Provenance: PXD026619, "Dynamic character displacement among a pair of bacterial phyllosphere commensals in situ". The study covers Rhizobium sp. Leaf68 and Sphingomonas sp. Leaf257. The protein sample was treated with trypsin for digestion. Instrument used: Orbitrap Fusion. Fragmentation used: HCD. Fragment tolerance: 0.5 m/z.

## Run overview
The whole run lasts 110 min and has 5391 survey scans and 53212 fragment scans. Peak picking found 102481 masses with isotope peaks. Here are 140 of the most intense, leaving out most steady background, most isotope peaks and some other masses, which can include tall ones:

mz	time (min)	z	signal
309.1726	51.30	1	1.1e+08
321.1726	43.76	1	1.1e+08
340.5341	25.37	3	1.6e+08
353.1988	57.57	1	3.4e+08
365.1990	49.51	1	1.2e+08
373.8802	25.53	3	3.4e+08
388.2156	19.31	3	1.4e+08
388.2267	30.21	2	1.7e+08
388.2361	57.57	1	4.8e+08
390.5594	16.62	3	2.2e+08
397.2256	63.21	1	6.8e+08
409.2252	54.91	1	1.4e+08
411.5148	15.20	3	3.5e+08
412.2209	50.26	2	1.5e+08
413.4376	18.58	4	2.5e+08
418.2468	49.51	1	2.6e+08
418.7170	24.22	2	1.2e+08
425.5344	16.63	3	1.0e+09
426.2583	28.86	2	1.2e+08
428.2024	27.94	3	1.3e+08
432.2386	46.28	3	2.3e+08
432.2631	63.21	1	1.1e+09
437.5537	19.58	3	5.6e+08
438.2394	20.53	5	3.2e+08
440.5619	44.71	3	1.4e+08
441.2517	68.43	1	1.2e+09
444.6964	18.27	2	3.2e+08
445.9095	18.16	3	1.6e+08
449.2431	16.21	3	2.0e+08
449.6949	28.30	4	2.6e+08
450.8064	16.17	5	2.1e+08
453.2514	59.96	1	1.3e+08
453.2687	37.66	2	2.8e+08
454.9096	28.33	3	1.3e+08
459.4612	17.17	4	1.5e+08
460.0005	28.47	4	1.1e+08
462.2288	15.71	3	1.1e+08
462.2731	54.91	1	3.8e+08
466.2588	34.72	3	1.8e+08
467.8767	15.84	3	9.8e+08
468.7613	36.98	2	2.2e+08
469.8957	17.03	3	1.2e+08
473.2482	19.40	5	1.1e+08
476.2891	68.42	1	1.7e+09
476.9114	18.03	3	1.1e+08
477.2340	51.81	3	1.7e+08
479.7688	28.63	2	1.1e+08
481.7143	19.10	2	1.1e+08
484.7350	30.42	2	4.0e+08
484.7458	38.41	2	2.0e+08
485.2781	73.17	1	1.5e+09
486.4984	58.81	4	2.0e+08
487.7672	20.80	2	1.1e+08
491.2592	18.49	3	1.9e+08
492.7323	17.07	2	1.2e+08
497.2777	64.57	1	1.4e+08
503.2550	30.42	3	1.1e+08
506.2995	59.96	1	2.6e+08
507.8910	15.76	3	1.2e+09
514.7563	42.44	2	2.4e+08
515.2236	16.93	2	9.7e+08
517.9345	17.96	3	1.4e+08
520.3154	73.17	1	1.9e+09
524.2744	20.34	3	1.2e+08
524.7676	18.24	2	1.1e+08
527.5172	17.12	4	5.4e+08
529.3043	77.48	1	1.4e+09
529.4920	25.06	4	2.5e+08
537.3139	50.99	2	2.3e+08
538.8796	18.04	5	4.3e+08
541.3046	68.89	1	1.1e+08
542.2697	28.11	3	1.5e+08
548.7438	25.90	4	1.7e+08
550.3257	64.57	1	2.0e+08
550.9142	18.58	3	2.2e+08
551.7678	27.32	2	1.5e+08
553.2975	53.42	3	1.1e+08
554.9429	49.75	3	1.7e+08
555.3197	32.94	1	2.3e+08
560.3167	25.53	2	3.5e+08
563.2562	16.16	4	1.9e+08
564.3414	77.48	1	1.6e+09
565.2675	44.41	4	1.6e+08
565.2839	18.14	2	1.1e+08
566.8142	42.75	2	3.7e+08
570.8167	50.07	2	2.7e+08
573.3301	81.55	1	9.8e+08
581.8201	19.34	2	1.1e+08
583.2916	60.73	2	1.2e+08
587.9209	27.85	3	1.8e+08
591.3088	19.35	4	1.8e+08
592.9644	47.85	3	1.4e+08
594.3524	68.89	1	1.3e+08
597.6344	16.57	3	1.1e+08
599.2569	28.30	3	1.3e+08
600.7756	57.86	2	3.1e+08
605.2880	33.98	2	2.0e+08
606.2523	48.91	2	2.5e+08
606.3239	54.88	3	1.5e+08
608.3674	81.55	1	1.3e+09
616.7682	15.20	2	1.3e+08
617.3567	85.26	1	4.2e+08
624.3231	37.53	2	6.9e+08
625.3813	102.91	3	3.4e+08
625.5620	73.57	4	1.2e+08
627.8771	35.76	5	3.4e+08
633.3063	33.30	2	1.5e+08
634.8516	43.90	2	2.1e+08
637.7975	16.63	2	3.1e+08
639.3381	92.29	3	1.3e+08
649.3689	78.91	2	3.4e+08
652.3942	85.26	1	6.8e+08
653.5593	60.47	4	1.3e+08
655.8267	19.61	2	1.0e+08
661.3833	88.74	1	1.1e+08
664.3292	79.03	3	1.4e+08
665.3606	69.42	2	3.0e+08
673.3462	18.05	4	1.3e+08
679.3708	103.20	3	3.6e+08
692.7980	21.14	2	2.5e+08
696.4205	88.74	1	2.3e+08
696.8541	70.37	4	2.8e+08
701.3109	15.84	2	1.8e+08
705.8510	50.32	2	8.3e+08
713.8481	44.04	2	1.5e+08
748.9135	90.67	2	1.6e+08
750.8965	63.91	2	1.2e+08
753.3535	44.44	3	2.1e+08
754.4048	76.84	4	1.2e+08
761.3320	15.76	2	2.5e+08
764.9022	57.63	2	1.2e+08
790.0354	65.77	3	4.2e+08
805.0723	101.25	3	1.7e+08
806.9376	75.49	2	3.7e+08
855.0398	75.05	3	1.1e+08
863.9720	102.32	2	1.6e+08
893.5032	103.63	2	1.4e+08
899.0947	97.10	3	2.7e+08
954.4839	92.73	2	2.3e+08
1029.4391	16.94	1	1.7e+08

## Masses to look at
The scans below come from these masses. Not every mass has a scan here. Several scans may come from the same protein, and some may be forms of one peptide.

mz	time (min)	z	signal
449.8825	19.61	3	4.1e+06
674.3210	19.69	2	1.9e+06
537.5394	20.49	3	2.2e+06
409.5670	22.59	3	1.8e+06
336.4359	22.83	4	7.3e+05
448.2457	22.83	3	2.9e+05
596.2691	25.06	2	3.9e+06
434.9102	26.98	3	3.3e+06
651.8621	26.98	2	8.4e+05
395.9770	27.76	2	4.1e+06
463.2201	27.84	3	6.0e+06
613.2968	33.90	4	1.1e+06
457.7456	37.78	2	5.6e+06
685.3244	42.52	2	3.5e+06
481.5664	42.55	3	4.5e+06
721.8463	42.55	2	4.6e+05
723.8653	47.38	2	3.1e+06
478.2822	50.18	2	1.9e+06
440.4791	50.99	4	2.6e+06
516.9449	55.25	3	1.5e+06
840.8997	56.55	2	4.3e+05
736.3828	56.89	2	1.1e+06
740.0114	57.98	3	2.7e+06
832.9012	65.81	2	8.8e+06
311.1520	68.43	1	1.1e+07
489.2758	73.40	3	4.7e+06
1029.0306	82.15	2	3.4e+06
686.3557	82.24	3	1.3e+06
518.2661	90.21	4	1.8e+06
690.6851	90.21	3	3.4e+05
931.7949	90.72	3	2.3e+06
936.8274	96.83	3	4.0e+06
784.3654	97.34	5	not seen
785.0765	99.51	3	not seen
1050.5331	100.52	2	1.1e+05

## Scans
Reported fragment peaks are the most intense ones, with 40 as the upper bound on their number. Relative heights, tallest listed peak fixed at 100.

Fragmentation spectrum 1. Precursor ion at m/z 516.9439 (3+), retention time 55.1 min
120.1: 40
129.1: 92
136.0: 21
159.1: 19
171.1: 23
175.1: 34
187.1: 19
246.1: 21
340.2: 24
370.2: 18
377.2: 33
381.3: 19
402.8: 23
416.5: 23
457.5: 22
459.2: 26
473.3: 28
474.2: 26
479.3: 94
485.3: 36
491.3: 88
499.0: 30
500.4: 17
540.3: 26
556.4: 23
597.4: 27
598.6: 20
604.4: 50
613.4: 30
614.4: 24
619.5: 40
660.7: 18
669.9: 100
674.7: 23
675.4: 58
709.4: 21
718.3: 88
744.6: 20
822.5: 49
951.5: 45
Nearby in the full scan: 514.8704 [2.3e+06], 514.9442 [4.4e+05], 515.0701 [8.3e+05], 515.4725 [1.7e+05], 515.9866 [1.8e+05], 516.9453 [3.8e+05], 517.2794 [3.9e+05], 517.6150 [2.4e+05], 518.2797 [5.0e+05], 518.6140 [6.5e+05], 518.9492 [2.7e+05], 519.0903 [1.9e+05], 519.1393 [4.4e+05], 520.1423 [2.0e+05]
Proposed peptides:
#1 IPTGTKEFAINMAR (prob. 0.99)
Fragment assignments: 120.1: imm(F) | 175.1: y1 | 246.1: y2 or y4(2+) | 377.2: y3 | 473.3: b9(2+) or y4-H2O | 479.3: y13(3+) | 491.3: y4 | 540.3: y9(2+) | 604.4: y5 | 619.5: y11(2+) | 669.9: y12(2+) | 675.4: y6 | 709.4: b7-H2O or y13-H2O(2+) | 718.3: y13(2+) | 822.5: y7 | 951.5: y8

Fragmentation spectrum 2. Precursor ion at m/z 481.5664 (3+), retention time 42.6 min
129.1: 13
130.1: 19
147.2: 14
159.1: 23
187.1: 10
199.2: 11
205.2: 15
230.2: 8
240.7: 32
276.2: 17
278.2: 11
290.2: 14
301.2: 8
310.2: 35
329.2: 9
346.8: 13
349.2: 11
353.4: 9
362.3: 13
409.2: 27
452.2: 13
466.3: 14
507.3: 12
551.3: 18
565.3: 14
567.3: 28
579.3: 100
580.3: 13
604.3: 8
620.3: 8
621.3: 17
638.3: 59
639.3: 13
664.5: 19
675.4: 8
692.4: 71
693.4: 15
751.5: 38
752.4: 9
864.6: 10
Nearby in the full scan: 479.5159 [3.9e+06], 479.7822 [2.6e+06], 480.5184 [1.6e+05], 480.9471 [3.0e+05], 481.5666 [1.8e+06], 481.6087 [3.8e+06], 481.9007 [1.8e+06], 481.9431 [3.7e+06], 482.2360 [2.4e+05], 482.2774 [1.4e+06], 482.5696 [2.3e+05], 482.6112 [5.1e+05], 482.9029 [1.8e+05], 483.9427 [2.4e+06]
Proposed peptides:
#1 ADGHAIWANSAAMK (prob. 0.50)
#2 ADGHALWANSAAMK (prob. 0.50)
These differ only by I and L, which have the same mass.
Fragment assignments, taking the likeliest candidate: 147.2: y1 | 159.1: imm(W) | 187.1: b2 | 278.2: y2 | 346.8: y7(2+) | 349.2: y3 | 452.2: b5 | 507.3: y5 | 565.3: b6 | 604.3: y6-NH3 | 621.3: y6 | 692.4: y7 | 693.4: y7 13C | 751.5: b7 | 752.4: b7 13C

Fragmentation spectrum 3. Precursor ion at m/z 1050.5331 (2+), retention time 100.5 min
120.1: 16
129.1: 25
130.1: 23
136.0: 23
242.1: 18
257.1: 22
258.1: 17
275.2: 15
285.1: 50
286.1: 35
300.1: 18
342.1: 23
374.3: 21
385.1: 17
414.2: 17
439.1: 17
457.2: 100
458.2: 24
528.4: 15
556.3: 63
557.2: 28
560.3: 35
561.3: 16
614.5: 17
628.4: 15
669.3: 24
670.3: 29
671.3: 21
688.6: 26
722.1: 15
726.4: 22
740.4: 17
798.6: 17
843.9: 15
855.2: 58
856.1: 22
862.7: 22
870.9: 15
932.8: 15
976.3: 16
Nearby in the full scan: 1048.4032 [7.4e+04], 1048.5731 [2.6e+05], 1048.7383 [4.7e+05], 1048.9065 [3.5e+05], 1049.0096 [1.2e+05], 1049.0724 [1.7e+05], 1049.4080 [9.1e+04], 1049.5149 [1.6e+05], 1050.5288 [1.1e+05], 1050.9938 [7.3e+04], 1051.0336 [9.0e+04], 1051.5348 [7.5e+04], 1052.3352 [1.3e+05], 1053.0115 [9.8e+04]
Proposed peptides:
#1 (carb)-GALGDVLGSLGSENVQGEVQK (prob. 0.90)
Fragment assignments: 129.1: y1-H2O | 257.1: a3 or y2-H2O | 275.2: y2 | 285.1: b3 | 342.1: b4 | 374.3: y3 | 439.1: b5-H2O | 457.2: b5 | 458.2: b5 13C | 528.4: a6 | 556.3: b6 | 557.2: b6 13C | 560.3: y5 | 561.3: y5 13C | 669.3: b7 | 670.3: y6-H2O | 726.4: b8

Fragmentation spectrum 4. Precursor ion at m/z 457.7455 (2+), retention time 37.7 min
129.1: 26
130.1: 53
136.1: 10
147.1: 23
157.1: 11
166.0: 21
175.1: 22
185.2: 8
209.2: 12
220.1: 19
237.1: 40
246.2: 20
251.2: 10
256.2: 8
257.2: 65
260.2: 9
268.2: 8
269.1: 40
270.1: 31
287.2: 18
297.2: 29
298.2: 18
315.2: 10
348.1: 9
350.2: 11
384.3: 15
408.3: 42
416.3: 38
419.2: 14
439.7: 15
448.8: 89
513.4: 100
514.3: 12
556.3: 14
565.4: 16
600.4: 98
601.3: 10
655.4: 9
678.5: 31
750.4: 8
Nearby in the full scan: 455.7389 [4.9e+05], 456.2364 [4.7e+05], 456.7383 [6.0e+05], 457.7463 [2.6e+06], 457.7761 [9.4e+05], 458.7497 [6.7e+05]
Proposed peptides:
#1 QWSPGIAR (prob. 0.99)
Fragment assignments: 157.1: y1-H2O | 175.1: y1 | 246.2: y2 | 257.2: y5(2+) | 287.2: a2 | 297.2: b2-H2O | 315.2: b2 | 384.3: b3-H2O | 416.3: y4 | 448.8: prec-H2O(2+) | 513.4: y5 | 514.3: y5 13C | 556.3: b5 | 600.4: y6 | 601.3: y6 13C

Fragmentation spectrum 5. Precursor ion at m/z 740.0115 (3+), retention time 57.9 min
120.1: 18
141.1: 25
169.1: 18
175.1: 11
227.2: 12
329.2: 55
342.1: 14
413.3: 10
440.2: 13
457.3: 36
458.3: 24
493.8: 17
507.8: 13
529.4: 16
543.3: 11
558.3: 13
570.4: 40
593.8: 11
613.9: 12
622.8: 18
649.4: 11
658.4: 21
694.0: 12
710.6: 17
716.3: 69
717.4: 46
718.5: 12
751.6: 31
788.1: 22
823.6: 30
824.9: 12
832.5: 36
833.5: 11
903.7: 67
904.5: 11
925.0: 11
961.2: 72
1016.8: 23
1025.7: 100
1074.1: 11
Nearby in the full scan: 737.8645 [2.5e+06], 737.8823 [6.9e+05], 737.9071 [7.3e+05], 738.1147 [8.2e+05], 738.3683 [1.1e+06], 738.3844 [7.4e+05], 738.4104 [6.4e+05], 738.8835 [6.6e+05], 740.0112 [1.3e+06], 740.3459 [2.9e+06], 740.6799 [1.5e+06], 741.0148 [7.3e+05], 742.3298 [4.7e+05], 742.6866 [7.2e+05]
Proposed peptides:
#1 APEDC(cam)AGREVTEADFLQPGR (prob. 0.99)
Fragment assignments: 120.1: imm(F) | 141.1: a2 | 169.1: b2 | 175.1: y1 | 329.2: y3 | 413.3: b4 | 440.2: y4-NH3 | 457.3: y4 | 493.8: b9(2+) | 543.3: b10(2+) | 558.3: y10-H2O(2+) | 570.4: y5 | 593.8: b11(2+) | 649.4: b12-H2O(2+) | 658.4: b12(2+) | 694.0: b13(2+) | 717.4: y6 | 718.5: y6 13C | 751.6: b14(2+) | 788.1: y14(2+) | 823.6: y15(2+) | 824.9: b15(2+) | 832.5: y7 | 833.5: y7 13C | 903.7: y16(2+) or y8 | 961.2: y17(2+) | 1016.8: y18-H2O(2+) | 1025.7: y18(2+) | 1074.1: y19(2+)

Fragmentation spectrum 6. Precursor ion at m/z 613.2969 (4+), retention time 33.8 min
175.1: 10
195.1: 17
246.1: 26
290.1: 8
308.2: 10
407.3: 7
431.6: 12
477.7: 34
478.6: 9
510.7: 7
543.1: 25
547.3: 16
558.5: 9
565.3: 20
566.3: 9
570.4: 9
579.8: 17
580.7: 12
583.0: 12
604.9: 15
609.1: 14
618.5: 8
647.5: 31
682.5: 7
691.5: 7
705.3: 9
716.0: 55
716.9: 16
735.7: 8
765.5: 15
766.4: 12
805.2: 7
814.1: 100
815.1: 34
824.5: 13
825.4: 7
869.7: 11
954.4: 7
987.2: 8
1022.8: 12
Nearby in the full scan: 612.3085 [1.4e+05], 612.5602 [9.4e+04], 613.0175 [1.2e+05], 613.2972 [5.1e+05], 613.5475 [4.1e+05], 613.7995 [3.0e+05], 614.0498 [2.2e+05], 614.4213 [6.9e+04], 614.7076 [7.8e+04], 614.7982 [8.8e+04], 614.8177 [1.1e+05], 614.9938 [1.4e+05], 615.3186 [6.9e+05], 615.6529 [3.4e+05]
Proposed peptides:
#1 HGIVASMQPVHETSDRQMAEAR (prob. 0.99)
Fragment assignments: 175.1: y1 | 195.1: b2 | 246.1: y2 | 290.1: b3-H2O | 308.2: b3 | 407.3: b4 | 477.7: y12(3+) | 543.1: y14(3+) | 547.3: b6-H2O | 565.3: b6 | 566.3: b6 13C | 570.4: b11-H2O(2+) | 583.0: y10(2+) or b16(3+) | 609.1: prec-H2O(4+) | 647.5: y11(2+) | 705.3: y6 | 716.0: y12(2+) | 735.7: b20(3+) | 765.5: y13(2+) | 814.1: y14(2+) | 824.5: b8 | 825.4: b8 13C | 987.2: y17(2+) | 1022.8: y18(2+)

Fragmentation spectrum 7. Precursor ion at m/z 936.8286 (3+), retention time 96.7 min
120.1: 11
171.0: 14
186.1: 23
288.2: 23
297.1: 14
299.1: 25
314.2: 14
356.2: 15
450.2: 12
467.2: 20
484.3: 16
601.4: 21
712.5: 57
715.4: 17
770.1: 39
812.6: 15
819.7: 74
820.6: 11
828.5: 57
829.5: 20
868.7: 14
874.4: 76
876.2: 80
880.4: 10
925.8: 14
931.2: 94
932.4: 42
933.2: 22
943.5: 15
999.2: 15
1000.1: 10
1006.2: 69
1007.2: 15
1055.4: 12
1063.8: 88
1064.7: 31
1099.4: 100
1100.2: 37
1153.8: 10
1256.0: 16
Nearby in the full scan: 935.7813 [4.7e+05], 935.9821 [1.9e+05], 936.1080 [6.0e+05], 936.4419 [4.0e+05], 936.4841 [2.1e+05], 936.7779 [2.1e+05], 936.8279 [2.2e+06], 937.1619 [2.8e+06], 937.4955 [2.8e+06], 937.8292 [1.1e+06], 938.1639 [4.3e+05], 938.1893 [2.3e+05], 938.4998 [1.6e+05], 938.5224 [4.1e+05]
Proposed peptides:
#1 LGQGQQADFIIVDRNPLDINPSELR (prob. 0.99)
Fragment assignments: 120.1: imm(F) | 171.0: b2 | 288.2: y2 | 299.1: b3 | 356.2: b4 | 467.2: b5-NH3 | 484.3: b5 | 601.4: y5 | 712.5: y12(2+) | 715.4: y6 | 770.1: y13(2+) | 819.7: y14(2+) | 828.5: y7 | 829.5: y7 13C | 876.2: y15(2+) | 880.4: y23(3+) | 931.2: prec-H2O(3+) | 943.5: y8 | 1006.2: y17(2+) | 1063.8: y18(2+) | 1099.4: y19(2+) | 1256.0: y22(2+)

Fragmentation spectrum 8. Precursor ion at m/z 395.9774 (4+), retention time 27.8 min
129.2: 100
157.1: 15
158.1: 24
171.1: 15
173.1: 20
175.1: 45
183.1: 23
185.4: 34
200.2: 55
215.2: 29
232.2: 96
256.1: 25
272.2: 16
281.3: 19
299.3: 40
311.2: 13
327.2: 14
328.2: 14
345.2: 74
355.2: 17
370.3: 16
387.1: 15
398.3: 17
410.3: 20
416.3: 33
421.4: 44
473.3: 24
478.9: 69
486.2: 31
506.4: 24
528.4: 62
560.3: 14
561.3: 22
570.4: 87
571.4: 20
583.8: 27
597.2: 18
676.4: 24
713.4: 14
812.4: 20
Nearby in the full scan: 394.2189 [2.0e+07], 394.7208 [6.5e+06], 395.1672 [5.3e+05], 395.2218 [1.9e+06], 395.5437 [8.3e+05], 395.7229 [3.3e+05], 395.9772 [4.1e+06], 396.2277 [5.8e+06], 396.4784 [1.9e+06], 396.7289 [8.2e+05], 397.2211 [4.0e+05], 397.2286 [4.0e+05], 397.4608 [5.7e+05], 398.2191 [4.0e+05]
Proposed peptides:
#1 IGQVLLDQARSPAGR (prob. 0.95)
Fragment assignments: 157.1: y1-H2O | 158.1: y1-NH3 | 171.1: b2 | 175.1: y1 | 215.2: y2-NH3 | 232.2: y2 | 281.3: b3-H2O | 299.3: b3 | 370.3: b7(2+) or a4 | 398.3: b4

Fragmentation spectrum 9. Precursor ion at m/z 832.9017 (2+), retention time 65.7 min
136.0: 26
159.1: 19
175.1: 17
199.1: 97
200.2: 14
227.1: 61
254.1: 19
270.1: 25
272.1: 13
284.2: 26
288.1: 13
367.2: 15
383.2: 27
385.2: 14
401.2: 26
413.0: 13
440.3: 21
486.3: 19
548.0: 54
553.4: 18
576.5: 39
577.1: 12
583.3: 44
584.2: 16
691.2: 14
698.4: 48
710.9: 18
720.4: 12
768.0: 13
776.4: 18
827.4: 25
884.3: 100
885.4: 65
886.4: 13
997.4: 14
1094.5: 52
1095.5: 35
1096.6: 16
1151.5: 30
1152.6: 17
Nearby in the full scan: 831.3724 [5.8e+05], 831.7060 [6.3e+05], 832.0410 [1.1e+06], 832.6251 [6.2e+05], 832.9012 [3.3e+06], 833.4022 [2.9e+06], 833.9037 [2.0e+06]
Proposed peptides:
#1 ILGTEGPLGEDYNMR (prob. 0.99)
Fragment assignments: 136.0: imm(Y) | 175.1: y1 | 199.1: a2 | 227.1: b2 | 284.2: b3 | 288.1: y2-H2O | 367.2: b4-H2O | 385.2: b4 | 486.3: a5 | 548.0: y9(2+) | 553.4: b6-H2O | 576.5: y10(2+) | 583.3: y4 | 584.2: y4 13C | 698.4: y5 | 710.9: y13-H2O(2+) | 776.4: y14(2+) | 827.4: y6 | 884.3: y7 | 885.4: y7 13C | 997.4: y8 | 1094.5: y9 | 1095.5: y9 13C | 1151.5: y10 | 1152.6: y10 13C

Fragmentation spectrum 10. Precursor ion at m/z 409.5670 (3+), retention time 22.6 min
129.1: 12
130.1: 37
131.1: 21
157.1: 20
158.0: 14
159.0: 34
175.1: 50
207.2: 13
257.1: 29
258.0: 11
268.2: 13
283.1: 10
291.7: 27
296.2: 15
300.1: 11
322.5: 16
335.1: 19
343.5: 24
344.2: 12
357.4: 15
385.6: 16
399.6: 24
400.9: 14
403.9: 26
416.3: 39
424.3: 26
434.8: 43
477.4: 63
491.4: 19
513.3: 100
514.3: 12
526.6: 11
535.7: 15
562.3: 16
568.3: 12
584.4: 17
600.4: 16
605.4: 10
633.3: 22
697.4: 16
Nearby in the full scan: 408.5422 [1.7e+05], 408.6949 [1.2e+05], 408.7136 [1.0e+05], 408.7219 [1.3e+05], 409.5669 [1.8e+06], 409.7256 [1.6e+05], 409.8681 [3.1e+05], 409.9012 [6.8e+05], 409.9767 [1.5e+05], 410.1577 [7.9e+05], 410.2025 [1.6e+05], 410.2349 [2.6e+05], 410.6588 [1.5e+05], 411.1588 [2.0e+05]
Relative to scan 4, the neutral mass is about 312.20 Da heavier. Recurring here: scan 4's y1, y4, y5, y5(2+) and y6.
Proposed peptides:
#1 RRQWSPGIAR (prob. 0.99)
Fragment assignments: 129.1: a1 | 157.1: y1-H2O or b2(2+) | 159.0: imm(W) | 175.1: y1 | 257.1: y5(2+) | 296.2: b2-NH3 | 403.9: prec-H2O(3+) | 416.3: y4 | 424.3: b3-NH3 | 434.8: b7(2+) | 491.4: b8(2+) | 513.3: y5 | 514.3: y5 13C | 535.7: y9(2+) | 600.4: y6

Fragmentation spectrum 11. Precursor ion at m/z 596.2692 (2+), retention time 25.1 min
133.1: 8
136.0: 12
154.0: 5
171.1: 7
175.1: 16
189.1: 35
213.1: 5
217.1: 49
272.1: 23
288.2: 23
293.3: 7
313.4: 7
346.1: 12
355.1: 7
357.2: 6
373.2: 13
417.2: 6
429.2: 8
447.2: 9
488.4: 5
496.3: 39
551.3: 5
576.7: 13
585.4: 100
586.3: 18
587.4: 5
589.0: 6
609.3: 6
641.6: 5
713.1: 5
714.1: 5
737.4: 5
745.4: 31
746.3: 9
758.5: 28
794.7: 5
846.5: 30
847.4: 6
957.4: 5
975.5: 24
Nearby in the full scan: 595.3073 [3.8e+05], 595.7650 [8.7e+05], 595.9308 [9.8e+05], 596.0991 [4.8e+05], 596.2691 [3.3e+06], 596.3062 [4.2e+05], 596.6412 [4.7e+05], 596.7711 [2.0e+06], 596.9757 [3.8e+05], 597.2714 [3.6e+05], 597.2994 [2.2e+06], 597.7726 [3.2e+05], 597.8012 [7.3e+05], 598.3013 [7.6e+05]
Proposed peptides:
#1 SEETC(cam)PAELR (prob. 0.99)
Fragment assignments: 175.1: y1 | 189.1: a2 | 217.1: b2 | 288.2: y2 | 293.3: y5(2+) | 346.1: b3 | 373.2: y6(2+) | 417.2: y3 | 429.2: b4-H2O | 447.2: b4 | 488.4: y4 | 585.4: y5 | 586.3: y5 13C | 745.4: y6 | 746.3: y6 13C | 846.5: y7 | 847.4: y7 13C | 957.4: y8-H2O | 975.5: y8

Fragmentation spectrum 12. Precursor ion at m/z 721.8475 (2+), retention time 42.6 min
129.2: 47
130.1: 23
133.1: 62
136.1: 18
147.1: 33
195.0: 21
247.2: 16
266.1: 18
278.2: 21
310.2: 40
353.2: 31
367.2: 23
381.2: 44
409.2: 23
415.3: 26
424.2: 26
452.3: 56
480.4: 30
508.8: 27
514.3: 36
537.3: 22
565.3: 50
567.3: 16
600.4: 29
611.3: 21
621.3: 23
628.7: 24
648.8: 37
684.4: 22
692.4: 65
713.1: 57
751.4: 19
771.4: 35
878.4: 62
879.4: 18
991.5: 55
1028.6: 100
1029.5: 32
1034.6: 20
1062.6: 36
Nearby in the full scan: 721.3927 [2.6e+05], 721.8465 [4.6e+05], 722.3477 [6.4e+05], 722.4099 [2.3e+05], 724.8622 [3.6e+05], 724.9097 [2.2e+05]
Proposed peptides:
#1 ADGHAIWANSAAMK (prob. 0.50)
#2 ADGHALWANSAAMK (prob. 0.50)
These differ only by I and L, which have the same mass.
Fragment assignments, taking the likeliest candidate: 129.2: y1-H2O | 147.1: y1 | 278.2: y2 | 353.2: a4 | 381.2: b4 | 424.2: a5 | 452.3: b5 | 537.3: a6 | 565.3: b6 | 600.4: y11(2+) | 621.3: y6 | 628.7: y12(2+) | 648.8: b13(2+) | 692.4: y7 | 713.1: prec-H2O(2+) | 751.4: b7 | 878.4: y8 | 879.4: y8 13C | 991.5: y9 | 1062.6: y10

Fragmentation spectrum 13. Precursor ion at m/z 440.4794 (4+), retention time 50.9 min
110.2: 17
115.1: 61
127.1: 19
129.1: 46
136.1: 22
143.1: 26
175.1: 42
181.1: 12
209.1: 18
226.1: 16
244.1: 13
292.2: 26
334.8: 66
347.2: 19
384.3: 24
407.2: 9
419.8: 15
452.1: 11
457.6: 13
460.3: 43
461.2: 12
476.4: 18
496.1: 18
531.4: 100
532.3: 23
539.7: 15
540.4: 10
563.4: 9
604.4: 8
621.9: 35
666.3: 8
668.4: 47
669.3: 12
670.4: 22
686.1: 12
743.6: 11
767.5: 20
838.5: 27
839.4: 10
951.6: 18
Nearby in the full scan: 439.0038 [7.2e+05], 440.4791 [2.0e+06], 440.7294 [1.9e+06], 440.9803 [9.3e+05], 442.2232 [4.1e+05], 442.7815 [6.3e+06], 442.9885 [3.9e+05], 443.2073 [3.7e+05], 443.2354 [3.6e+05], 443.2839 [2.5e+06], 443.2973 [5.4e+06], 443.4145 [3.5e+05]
Proposed peptides:
#1 AAMDKYQIAVHAIGDR (prob. 0.99)
Fragment assignments: 110.2: imm(H) | 115.1: a2 | 136.1: imm(Y) | 143.1: b2 | 175.1: y1 | 334.8: y6(2+) | 347.2: y3 | 384.3: y7(2+) | 419.8: y8(2+) | 457.6: y12(3+) | 460.3: y4 | 476.4: y9(2+) | 531.4: y5 | 532.3: y5 13C | 540.4: y10(2+) | 563.4: y15(3+) | 621.9: y11(2+) | 668.4: y6 | 669.3: y6 13C | 686.1: y12(2+) | 743.6: y13(2+) | 767.5: y7 | 838.5: y8 | 839.4: y8 13C | 951.6: y9

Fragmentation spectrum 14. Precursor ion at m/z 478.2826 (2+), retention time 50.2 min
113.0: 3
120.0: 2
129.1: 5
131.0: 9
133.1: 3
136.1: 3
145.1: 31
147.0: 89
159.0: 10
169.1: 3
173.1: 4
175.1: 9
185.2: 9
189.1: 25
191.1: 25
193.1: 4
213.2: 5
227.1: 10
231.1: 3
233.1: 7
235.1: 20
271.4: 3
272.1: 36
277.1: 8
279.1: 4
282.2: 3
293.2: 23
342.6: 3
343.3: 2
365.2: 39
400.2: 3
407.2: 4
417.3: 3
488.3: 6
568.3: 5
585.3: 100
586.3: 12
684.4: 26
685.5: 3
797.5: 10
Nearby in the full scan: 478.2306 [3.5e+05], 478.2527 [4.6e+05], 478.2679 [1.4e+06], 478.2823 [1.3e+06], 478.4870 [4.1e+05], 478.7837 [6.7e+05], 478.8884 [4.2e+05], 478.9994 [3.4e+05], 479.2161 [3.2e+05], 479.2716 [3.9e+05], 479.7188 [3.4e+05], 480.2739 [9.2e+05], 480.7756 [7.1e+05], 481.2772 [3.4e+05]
Proposed peptides:
#1 SAIVPALER (prob. 0.99)
Fragment assignments: 131.0: a2 | 159.0: b2 | 175.1: y1 | 272.1: b3 | 293.2: y5(2+) | 400.2: y3-NH3 | 417.3: y3 | 488.3: y4 | 568.3: y5-NH3 | 585.3: y5 | 586.3: y5 13C | 684.4: y6 | 685.5: y6 13C | 797.5: y7

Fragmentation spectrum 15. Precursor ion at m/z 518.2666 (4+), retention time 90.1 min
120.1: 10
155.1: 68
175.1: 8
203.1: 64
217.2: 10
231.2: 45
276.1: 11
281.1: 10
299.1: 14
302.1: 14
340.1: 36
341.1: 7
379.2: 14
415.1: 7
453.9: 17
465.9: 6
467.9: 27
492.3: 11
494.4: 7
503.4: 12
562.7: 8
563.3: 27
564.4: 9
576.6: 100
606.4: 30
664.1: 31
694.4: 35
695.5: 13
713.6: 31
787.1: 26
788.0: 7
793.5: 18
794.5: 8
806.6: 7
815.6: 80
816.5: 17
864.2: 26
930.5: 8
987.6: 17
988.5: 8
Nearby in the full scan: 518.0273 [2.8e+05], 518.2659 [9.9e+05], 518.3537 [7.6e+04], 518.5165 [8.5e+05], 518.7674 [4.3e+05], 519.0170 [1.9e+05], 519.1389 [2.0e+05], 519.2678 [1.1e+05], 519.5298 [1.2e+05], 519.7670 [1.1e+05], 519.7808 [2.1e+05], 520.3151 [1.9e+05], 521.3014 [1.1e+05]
Proposed peptides:
#1 VMLPGFVDSHGHVMALGFR (prob. 0.99)
Fragment assignments: 120.1: imm(F) | 175.1: y1 | 203.1: a2 | 231.2: b2 | 379.2: y3 | 465.9: y8(2+) | 492.3: y4 | 494.4: y9(2+) | 503.4: b14(3+) | 562.7: y10(2+) | 563.3: y5 | 564.4: y5 13C | 576.6: y16(3+) | 606.4: y11(2+) | 664.1: y12(2+) | 694.4: y6 | 695.5: y6 13C | 713.6: y13(2+) | 787.1: y14(2+) | 793.5: y7 | 794.5: y7 13C | 806.6: y15-H2O(2+) | 815.6: y15(2+) | 864.2: y16(2+) | 930.5: y8 | 987.6: y9 | 988.5: y9 13C

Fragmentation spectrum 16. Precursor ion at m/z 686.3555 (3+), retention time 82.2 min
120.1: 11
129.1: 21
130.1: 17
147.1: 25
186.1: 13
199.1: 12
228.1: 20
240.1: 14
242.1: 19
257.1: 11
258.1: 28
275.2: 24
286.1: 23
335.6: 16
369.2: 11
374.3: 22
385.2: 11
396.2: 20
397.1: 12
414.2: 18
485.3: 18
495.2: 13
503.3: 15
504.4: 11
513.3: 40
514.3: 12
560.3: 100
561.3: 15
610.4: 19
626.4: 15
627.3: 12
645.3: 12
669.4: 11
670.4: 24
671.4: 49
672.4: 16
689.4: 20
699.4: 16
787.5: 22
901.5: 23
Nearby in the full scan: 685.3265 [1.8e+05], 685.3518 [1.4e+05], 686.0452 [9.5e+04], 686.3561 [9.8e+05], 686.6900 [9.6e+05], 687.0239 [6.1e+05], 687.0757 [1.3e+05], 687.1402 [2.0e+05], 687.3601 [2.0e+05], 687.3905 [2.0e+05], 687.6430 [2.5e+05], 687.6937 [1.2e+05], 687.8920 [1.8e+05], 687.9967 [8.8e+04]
Against scan 3, the neutral mass is about 43.01 Da lighter. Shared peaks include that scan's y2, y3 and y5. Shifted by that mass: that scan's b3 to 242.1, b5 to 414.2, b6 to 513.3, b7 to 626.4.
Proposed peptides:
#1 GALGDVLGSLGSENVQGEVQK (prob. 0.99)
Fragment assignments: 129.1: b2 | 147.1: y1 | 242.1: b3 | 275.2: y2 | 374.3: y3 | 396.2: b5-H2O | 414.2: b5 | 485.3: y4-H2O or a6 | 495.2: b6-H2O | 503.3: y4 | 513.3: b6 | 560.3: y5 | 561.3: y5 13C | 626.4: b7 | 670.4: y6-H2O | 671.4: y6-NH3 | 672.4: y6-NH3 13C | 787.5: y7 | 901.5: y8

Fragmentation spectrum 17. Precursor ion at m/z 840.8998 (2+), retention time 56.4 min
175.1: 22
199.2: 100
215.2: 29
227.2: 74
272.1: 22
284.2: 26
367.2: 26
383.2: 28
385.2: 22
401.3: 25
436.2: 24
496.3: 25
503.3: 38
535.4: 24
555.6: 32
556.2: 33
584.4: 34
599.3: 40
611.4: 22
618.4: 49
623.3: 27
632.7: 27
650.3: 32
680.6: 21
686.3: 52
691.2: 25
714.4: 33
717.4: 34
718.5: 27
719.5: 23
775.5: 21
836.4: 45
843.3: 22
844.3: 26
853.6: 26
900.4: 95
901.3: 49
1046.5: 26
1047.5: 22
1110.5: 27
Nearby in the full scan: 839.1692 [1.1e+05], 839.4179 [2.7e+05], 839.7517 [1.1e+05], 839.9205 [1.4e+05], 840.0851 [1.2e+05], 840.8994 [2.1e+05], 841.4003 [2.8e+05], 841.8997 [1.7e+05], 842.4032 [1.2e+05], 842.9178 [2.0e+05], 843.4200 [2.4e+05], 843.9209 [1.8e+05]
Compared with scan 9, the neutral mass is about 16.00 Da heavier. The peaks in common include that scan's b2, b3, b4 and y1. Moved by the same mass: that scan's y4 to 599.3, y5 to 714.4, y6 to 843.3, y7 to 900.4, y9 to 1110.5.
Proposed peptides:
#1 ILGTEGPLGEDYNM(ox)R (prob. 0.99)
Fragment assignments: 175.1: y1 | 199.2: a2 | 227.2: b2 | 284.2: b3 | 367.2: b4-H2O | 385.2: b4 | 436.2: y3 | 496.3: b5-H2O | 556.2: y9(2+) | 584.4: y10(2+) | 599.3: y4 | 650.3: b7-H2O | 714.4: y5 | 775.5: y14-H2O(2+) | 843.3: y6 | 900.4: y7 | 901.3: y7 13C | 1110.5: y9

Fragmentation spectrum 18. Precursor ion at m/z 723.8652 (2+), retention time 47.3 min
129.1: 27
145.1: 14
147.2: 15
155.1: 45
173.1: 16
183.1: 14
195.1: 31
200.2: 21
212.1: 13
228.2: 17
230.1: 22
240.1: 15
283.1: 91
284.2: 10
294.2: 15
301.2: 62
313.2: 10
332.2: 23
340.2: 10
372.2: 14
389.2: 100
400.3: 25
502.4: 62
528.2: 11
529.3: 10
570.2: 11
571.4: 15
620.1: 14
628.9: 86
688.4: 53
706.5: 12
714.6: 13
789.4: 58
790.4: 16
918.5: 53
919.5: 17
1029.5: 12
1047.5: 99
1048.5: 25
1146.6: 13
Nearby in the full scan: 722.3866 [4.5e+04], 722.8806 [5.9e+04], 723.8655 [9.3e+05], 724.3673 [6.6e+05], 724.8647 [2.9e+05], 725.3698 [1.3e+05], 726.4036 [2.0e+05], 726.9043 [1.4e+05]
Proposed peptides:
#1 ATQVEETWIGGQK (prob. 0.99)
Fragment assignments: 129.1: y1-H2O | 145.1: a2 | 147.2: y1 | 155.1: b2-H2O | 173.1: b2 | 283.1: b3-H2O | 301.2: b3 | 332.2: y3 | 372.2: y4-NH3 or a4 | 389.2: y4 | 400.3: b4 | 502.4: y5 | 529.3: b5 | 628.9: y11-H2O(2+) | 688.4: y6 | 789.4: y7 | 790.4: y7 13C | 918.5: y8 | 919.5: y8 13C | 1029.5: y9-H2O | 1047.5: y9 | 1048.5: y9 13C | 1146.6: y10

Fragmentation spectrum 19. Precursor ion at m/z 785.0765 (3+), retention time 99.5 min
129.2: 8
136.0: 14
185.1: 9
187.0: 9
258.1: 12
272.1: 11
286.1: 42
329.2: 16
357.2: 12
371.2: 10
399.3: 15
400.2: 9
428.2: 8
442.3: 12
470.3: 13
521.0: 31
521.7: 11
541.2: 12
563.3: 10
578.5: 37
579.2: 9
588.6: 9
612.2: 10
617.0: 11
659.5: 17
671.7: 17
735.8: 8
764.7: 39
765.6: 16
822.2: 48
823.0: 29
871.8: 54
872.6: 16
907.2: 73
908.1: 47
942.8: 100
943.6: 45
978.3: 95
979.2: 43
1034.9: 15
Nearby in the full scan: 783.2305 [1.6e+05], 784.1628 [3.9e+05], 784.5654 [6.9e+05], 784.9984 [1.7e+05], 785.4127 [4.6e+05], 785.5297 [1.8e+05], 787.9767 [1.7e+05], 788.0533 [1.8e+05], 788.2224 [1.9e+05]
Proposed peptides:
#1 ADVLAAAVDSVADDRPVLAMTPR (prob. 0.99)
Fragment assignments: 187.0: b2 | 258.1: a3 | 272.1: y2 | 286.1: b3 | 371.2: a4 | 399.3: b4 | 470.3: b5 | 521.0: y9(2+) | 541.2: b6 | 578.5: y10(2+) | 612.2: b7 | 671.7: y12(2+) | 735.8: b15(2+) | 764.7: y14(2+) | 822.2: y15(2+) | 871.8: y16(2+) | 907.2: y17(2+) | 942.8: y18(2+) | 978.3: y19(2+) | 1034.9: y20(2+)

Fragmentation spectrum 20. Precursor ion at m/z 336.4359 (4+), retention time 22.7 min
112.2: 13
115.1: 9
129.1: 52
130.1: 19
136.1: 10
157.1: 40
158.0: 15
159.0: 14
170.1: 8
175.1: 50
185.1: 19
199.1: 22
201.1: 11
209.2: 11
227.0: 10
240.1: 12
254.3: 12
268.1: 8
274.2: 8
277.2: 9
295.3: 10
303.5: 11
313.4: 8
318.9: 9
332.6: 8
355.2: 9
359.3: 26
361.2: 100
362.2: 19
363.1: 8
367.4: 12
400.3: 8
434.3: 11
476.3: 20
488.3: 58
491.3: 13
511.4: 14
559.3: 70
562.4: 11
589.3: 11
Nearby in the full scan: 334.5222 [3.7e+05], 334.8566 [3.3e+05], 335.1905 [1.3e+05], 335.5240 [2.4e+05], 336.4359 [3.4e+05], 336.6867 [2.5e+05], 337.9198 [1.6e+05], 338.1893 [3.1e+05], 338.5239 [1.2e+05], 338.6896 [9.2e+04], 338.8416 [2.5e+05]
Proposed peptides:
#1 DKRPEKLDWR (prob. 0.99)
Fragment assignments: 157.1: y1-H2O | 175.1: y1 | 295.3: y4(2+) | 313.4: b5(2+) | 359.3: y5(2+) | 361.2: y2 | 362.2: y2 13C | 400.3: b3 | 434.3: b7(2+) | 476.3: y3 | 589.3: y4

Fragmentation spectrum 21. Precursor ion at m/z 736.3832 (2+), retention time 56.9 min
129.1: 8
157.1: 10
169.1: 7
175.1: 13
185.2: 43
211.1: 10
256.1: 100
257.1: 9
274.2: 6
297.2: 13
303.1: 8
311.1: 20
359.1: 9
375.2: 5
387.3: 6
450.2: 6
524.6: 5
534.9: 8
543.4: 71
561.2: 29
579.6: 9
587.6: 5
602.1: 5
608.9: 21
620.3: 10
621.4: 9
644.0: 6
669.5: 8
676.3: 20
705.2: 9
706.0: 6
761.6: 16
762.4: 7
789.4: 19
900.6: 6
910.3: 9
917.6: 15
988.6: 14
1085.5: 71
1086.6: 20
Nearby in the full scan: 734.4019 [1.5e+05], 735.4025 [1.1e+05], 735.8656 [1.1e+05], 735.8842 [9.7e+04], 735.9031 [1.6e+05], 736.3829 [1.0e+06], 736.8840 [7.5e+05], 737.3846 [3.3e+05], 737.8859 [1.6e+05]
Proposed peptides:
#1 LAAMPAQLDGETVR (prob. 0.99)
Fragment assignments: 157.1: a2 or y1-H2O | 175.1: y1 | 185.2: b2 | 256.1: b3 | 274.2: y2 | 359.1: a4 | 375.2: y3 | 387.3: b4 | 450.2: y8-H2O(2+) | 543.4: y10(2+) | 561.2: y5 | 608.9: y11(2+) | 676.3: y6 | 789.4: y7 | 917.6: y8 | 988.6: y9 | 1085.5: y10 | 1086.6: y10 13C

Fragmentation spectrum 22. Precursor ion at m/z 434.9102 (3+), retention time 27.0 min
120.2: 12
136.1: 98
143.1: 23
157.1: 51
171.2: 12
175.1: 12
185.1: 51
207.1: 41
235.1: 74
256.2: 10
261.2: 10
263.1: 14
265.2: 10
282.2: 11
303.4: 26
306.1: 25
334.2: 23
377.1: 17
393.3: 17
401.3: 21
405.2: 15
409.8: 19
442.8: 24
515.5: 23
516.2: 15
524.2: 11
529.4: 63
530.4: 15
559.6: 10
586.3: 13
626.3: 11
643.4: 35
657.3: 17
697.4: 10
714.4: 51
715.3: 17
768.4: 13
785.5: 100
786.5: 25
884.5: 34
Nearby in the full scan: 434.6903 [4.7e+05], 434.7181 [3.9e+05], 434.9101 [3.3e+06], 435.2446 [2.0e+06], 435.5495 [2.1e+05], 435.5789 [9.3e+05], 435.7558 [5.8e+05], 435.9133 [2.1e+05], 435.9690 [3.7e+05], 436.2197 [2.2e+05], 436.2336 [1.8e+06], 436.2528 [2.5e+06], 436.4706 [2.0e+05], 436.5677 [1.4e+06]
Proposed peptides:
#1 IAAYVAANPERK (prob. 0.99)
Fragment assignments: 136.1: imm(Y) | 157.1: a2 | 185.1: b2 | 256.2: b3 | 265.2: y4(2+) | 303.4: y2 | 393.3: y7(2+) | 401.3: b4-H2O | 442.8: y8(2+) | 524.2: y9(2+) | 529.4: y4 | 530.4: y4 13C | 586.3: y11-H2O(2+) | 626.3: y5-NH3 | 643.4: y5 | 697.4: y6-NH3 | 714.4: y6 | 715.3: y6 13C | 768.4: y7-NH3 | 785.5: y7 | 786.5: y7 13C | 884.5: y8

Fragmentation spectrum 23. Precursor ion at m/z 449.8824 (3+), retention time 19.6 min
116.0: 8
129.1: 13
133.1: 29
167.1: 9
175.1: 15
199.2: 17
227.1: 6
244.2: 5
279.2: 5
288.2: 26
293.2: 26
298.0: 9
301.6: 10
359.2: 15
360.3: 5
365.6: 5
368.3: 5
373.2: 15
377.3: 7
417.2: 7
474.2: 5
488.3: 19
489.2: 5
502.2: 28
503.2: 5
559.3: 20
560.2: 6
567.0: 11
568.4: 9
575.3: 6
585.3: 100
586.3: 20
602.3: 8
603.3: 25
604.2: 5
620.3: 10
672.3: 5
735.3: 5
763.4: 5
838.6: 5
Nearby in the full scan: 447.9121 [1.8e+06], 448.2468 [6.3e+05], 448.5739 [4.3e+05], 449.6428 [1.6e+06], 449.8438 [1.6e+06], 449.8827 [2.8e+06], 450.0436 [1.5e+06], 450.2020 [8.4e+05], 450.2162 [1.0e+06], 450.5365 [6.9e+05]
Compared with scan 11, the neutral mass is about 156.10 Da heavier. Recurring here: that scan's y1, y2, y3, y4 and y5. Moved by the same mass: scan 11's b3 to 502.2 (b4 here), b4 to 603.3 (b5 here).
Proposed peptides:
#1 RSEETC(cam)PAELR (prob. 0.99)
Fragment assignments: 129.1: a1 | 175.1: y1 | 227.1: b2-NH3 | 244.2: b2 | 288.2: y2 | 293.2: y5(2+) or b5-H2O(2+) | 373.2: b3 or y6(2+) | 417.2: y3 | 474.2: a4 | 488.3: y4 | 489.2: y4 13C | 502.2: b4 | 503.2: b4 13C | 585.3: y5 | 586.3: y5 13C | 603.3: b5 | 604.2: b5 13C | 763.4: b6

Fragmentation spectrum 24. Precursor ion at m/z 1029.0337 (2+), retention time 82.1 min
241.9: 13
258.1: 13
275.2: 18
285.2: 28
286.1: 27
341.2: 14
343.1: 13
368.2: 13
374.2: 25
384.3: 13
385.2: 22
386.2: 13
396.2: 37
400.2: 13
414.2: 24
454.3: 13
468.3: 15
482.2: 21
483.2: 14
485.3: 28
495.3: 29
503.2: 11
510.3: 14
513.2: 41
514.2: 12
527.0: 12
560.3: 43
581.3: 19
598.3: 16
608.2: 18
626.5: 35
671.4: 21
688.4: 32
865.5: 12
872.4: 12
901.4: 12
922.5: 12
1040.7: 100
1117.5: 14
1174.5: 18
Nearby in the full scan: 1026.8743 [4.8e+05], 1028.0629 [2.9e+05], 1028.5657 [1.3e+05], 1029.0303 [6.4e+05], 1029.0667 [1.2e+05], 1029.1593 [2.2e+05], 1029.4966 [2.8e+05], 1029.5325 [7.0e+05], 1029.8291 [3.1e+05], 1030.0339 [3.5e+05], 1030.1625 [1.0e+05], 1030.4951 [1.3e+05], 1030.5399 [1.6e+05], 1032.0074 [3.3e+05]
The same neutral mass as scan 16, at another charge and at about the same time. Recurring here: that scan's b5, b6, b7, y2, y3, y4, y5 and y8.
Proposed peptides:
#1 GALGDVLGSLGSENVQGEVQK (prob. 0.99)
Fragment assignments: 258.1: y2-NH3 | 275.2: y2 | 374.2: y3 | 396.2: b5-H2O | 414.2: b5 | 485.3: a6 or y4-H2O | 495.3: b6-H2O | 503.2: y4 | 513.2: b6 | 514.2: b6 13C | 560.3: y5 | 598.3: a7 | 608.2: b7-H2O | 626.5: b7 | 671.4: y6-NH3 | 688.4: y6 | 865.5: b10-H2O | 901.4: y8 | 922.5: b11-H2O | 1117.5: y10 | 1174.5: y11

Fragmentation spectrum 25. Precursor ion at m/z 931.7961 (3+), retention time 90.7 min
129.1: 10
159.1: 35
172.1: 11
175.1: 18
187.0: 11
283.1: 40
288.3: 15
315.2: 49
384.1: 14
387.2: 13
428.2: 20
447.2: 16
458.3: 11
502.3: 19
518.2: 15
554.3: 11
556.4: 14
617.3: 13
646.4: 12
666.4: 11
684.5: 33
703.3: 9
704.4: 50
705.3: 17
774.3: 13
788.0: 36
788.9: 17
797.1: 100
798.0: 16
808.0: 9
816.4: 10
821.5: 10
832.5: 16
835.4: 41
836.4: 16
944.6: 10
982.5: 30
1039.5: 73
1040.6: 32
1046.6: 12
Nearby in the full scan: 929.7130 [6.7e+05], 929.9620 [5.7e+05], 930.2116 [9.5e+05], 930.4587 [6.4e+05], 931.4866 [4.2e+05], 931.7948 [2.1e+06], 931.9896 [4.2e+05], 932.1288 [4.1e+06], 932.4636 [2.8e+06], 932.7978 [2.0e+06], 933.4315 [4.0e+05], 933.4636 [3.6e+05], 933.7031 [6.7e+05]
Proposed peptides:
#1 GAWLKQPYADAPGQTGLGFMSDDVIR (prob. 0.99)
Fragment assignments: 129.1: b2 | 159.1: imm(W) | 175.1: y1 | 288.3: y2 | 315.2: b3 | 387.2: y3 | 428.2: b4 | 502.3: y4 | 556.4: b5 | 617.3: y5 | 666.4: b6-H2O | 684.5: b6 | 704.4: y6 | 705.3: y6 13C | 788.0: y15-H2O(2+) | 797.1: y15(2+) | 821.5: b16(2+) | 832.5: y16(2+) | 835.4: y7 | 836.4: y7 13C | 944.6: b8 | 982.5: y8 | 1039.5: y9 | 1040.6: y9 13C | 1046.6: y20-H2O(2+)

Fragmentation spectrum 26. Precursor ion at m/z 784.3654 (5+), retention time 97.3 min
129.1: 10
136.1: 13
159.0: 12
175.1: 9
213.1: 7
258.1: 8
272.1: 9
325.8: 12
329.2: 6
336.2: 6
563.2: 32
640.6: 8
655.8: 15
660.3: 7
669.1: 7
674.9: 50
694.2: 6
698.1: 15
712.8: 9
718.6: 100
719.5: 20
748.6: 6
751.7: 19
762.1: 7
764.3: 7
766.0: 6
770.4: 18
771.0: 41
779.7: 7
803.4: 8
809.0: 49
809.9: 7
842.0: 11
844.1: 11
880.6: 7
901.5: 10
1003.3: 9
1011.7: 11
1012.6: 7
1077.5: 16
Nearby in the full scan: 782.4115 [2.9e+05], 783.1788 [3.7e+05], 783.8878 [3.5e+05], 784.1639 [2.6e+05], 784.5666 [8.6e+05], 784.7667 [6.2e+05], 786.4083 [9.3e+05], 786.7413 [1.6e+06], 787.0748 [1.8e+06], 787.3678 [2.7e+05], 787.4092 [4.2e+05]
Proposed peptides: unknown

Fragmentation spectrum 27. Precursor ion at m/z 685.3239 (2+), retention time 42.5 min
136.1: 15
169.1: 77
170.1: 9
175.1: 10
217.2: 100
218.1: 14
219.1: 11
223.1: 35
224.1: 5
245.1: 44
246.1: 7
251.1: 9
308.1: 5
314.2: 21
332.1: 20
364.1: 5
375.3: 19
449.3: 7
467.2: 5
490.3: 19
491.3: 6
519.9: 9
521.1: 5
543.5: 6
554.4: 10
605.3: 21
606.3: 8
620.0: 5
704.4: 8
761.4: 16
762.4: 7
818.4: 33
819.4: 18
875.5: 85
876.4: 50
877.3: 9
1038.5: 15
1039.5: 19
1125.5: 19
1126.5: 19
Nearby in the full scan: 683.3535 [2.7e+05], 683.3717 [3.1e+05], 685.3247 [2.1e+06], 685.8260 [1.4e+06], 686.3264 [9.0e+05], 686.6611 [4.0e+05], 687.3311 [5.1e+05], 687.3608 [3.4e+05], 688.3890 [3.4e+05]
Proposed peptides:
#1 IMSYGGGVDDTVR (prob. 0.99)
Fragment assignments: 136.1: imm(Y) | 175.1: y1 | 217.2: a2 | 245.1: b2 | 314.2: b3-H2O | 332.1: b3 | 375.3: y3 | 467.2: a4 | 490.3: y4 | 491.3: y4 13C | 519.9: y10(2+) | 554.4: y11-H2O(2+) | 605.3: y5 | 606.3: y5 13C | 620.0: y12-H2O(2+) | 704.4: y6 | 761.4: y7 | 762.4: y7 13C | 818.4: y8 | 819.4: y8 13C | 875.5: y9 | 876.4: y9 13C | 1038.5: y10 | 1125.5: y11

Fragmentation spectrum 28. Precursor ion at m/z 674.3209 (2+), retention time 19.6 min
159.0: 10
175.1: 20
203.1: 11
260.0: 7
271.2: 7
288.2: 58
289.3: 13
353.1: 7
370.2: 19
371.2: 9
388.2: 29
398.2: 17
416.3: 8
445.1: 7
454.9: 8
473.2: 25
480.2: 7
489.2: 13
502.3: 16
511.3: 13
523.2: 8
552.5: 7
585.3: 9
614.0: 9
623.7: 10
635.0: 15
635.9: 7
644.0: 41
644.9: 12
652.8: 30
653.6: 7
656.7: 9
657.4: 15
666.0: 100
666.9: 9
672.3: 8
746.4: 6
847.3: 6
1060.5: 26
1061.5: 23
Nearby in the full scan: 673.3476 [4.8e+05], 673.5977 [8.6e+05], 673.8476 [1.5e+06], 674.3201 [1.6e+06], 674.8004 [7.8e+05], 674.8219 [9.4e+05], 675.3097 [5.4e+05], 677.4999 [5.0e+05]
Same neutral mass as scan 23, in a different charge state and at about the same time. The peaks in common include that scan's b4, y1 and y2.
Proposed peptides:
#1 RSEETC(cam)PAELR (prob. 0.99)
Fragment assignments: 175.1: y1 | 271.2: y2-NH3 | 288.2: y2 | 502.3: b4 | 585.3: y5 or b5-H2O | 746.4: b6-NH3 | 1060.5: b9

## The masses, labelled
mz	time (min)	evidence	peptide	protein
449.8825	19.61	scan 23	RSEETC(cam)PAELR	fbp
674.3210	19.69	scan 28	RSEETC(cam)PAELR	fbp
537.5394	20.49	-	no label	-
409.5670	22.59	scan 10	RRQWSPGIAR	fbp
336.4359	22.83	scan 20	DKRPEKLDWR	Amidohydrolase family protein (A0ABU5LU81)
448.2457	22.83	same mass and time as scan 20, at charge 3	DKRPEKLDWR	Amidohydrolase family protein (A0ABU5LU81)
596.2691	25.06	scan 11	SEETC(cam)PAELR	fbp
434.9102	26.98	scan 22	IAAYVAANPERK	Amidohydrolase family protein (A0ABU5LU81)
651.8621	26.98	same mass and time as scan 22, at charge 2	IAAYVAANPERK	Amidohydrolase family protein (A0ABU5LU81)
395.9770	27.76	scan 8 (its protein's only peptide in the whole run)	IGQVLLDQARSPAGR	Uncharacterized protein (A0A7Y7QXR5) (rests on one peptide)
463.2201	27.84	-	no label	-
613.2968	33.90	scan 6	HGIVASMQPVHETSDRQMAEAR	a variant or close relative of Amidohydrolase family protein (A0ABU5LU81)
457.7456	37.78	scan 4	QWSPGIAR	fbp
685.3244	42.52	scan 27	IMSYGGGVDDTVR	Amidohydrolase family protein (A0ABU5LU81)
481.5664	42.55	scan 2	ADGHAIWANSAAMK (I or L uncertain)	a variant or close relative of Amidohydrolase family protein (A0ABU5LU81)
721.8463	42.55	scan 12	ADGHAIWANSAAMK (I or L uncertain)	a variant or close relative of Amidohydrolase family protein (A0ABU5LU81)
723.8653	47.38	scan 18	ATQVEETWIGGQK	Amidohydrolase family protein (A0ABU5LU81)
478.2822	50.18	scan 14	SAIVPALER	DUF885 domain-containing protein (A0ABU5LLH4)
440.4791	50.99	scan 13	AAMDKYQIAVHAIGDR	a variant or close relative of Amidohydrolase family protein (A0ABU5LU81)
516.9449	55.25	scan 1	IPTGTKEFAINMAR	a variant or close relative of fbp
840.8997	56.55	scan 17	ILGTEGPLGEDYNM(ox)R	fbp
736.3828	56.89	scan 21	LAAMPAQLDGETVR	DUF885 domain-containing protein (A0ABU5LLH4)
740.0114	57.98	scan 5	APEDC(cam)AGREVTEADFLQPGR	fbp
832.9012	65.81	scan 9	ILGTEGPLGEDYNMR	fbp
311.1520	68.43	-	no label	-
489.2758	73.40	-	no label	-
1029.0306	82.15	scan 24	GALGDVLGSLGSENVQGEVQK	fbp
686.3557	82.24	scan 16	GALGDVLGSLGSENVQGEVQK	fbp
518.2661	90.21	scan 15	VMLPGFVDSHGHVMALGFR	Amidohydrolase family protein (A0ABU5LU81)
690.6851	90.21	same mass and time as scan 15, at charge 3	VMLPGFVDSHGHVMALGFR	Amidohydrolase family protein (A0ABU5LU81)
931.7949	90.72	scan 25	GAWLKQPYADAPGQTGLGFMSDDVIR	Amidohydrolase family protein (A0ABU5LU81)
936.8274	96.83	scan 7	LGQGQQADFIIVDRNPLDINPSELR	Amidohydrolase family protein (A0ABU5LU81)
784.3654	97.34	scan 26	no label	-
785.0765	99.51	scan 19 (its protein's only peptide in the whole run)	ADVLAAAVDSVADDRPVLAMTPR	trmD (rests on one peptide)
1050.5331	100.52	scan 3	(carb)-GALGDVLGSLGSENVQGEVQK	fbp

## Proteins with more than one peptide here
- Scans 1, 3, 4, 5, 9, 10, 11, 16, 17, 23, 24 and 28: 8 peptides of Fructose-1,6-bisphosphatase class 1 (fbp, A0ABU5LPM6, Sphingomonas sanguinis) or of its close relatives.
- Scans 2, 6, 7, 12, 13, 15, 18, 20, 22, 25 and 27: 10 peptides of Amidohydrolase family protein (N4G62_14885, A0ABU5LU81, Sphingomonas sanguinis) or of its close relatives.
- Scans 14 and 21: 2 peptides of DUF885 domain-containing protein (N4G62_01815, A0ABU5LLH4, Sphingomonas sanguinis). These scans cover residues 172-185 and 247-255 of its 602 residues.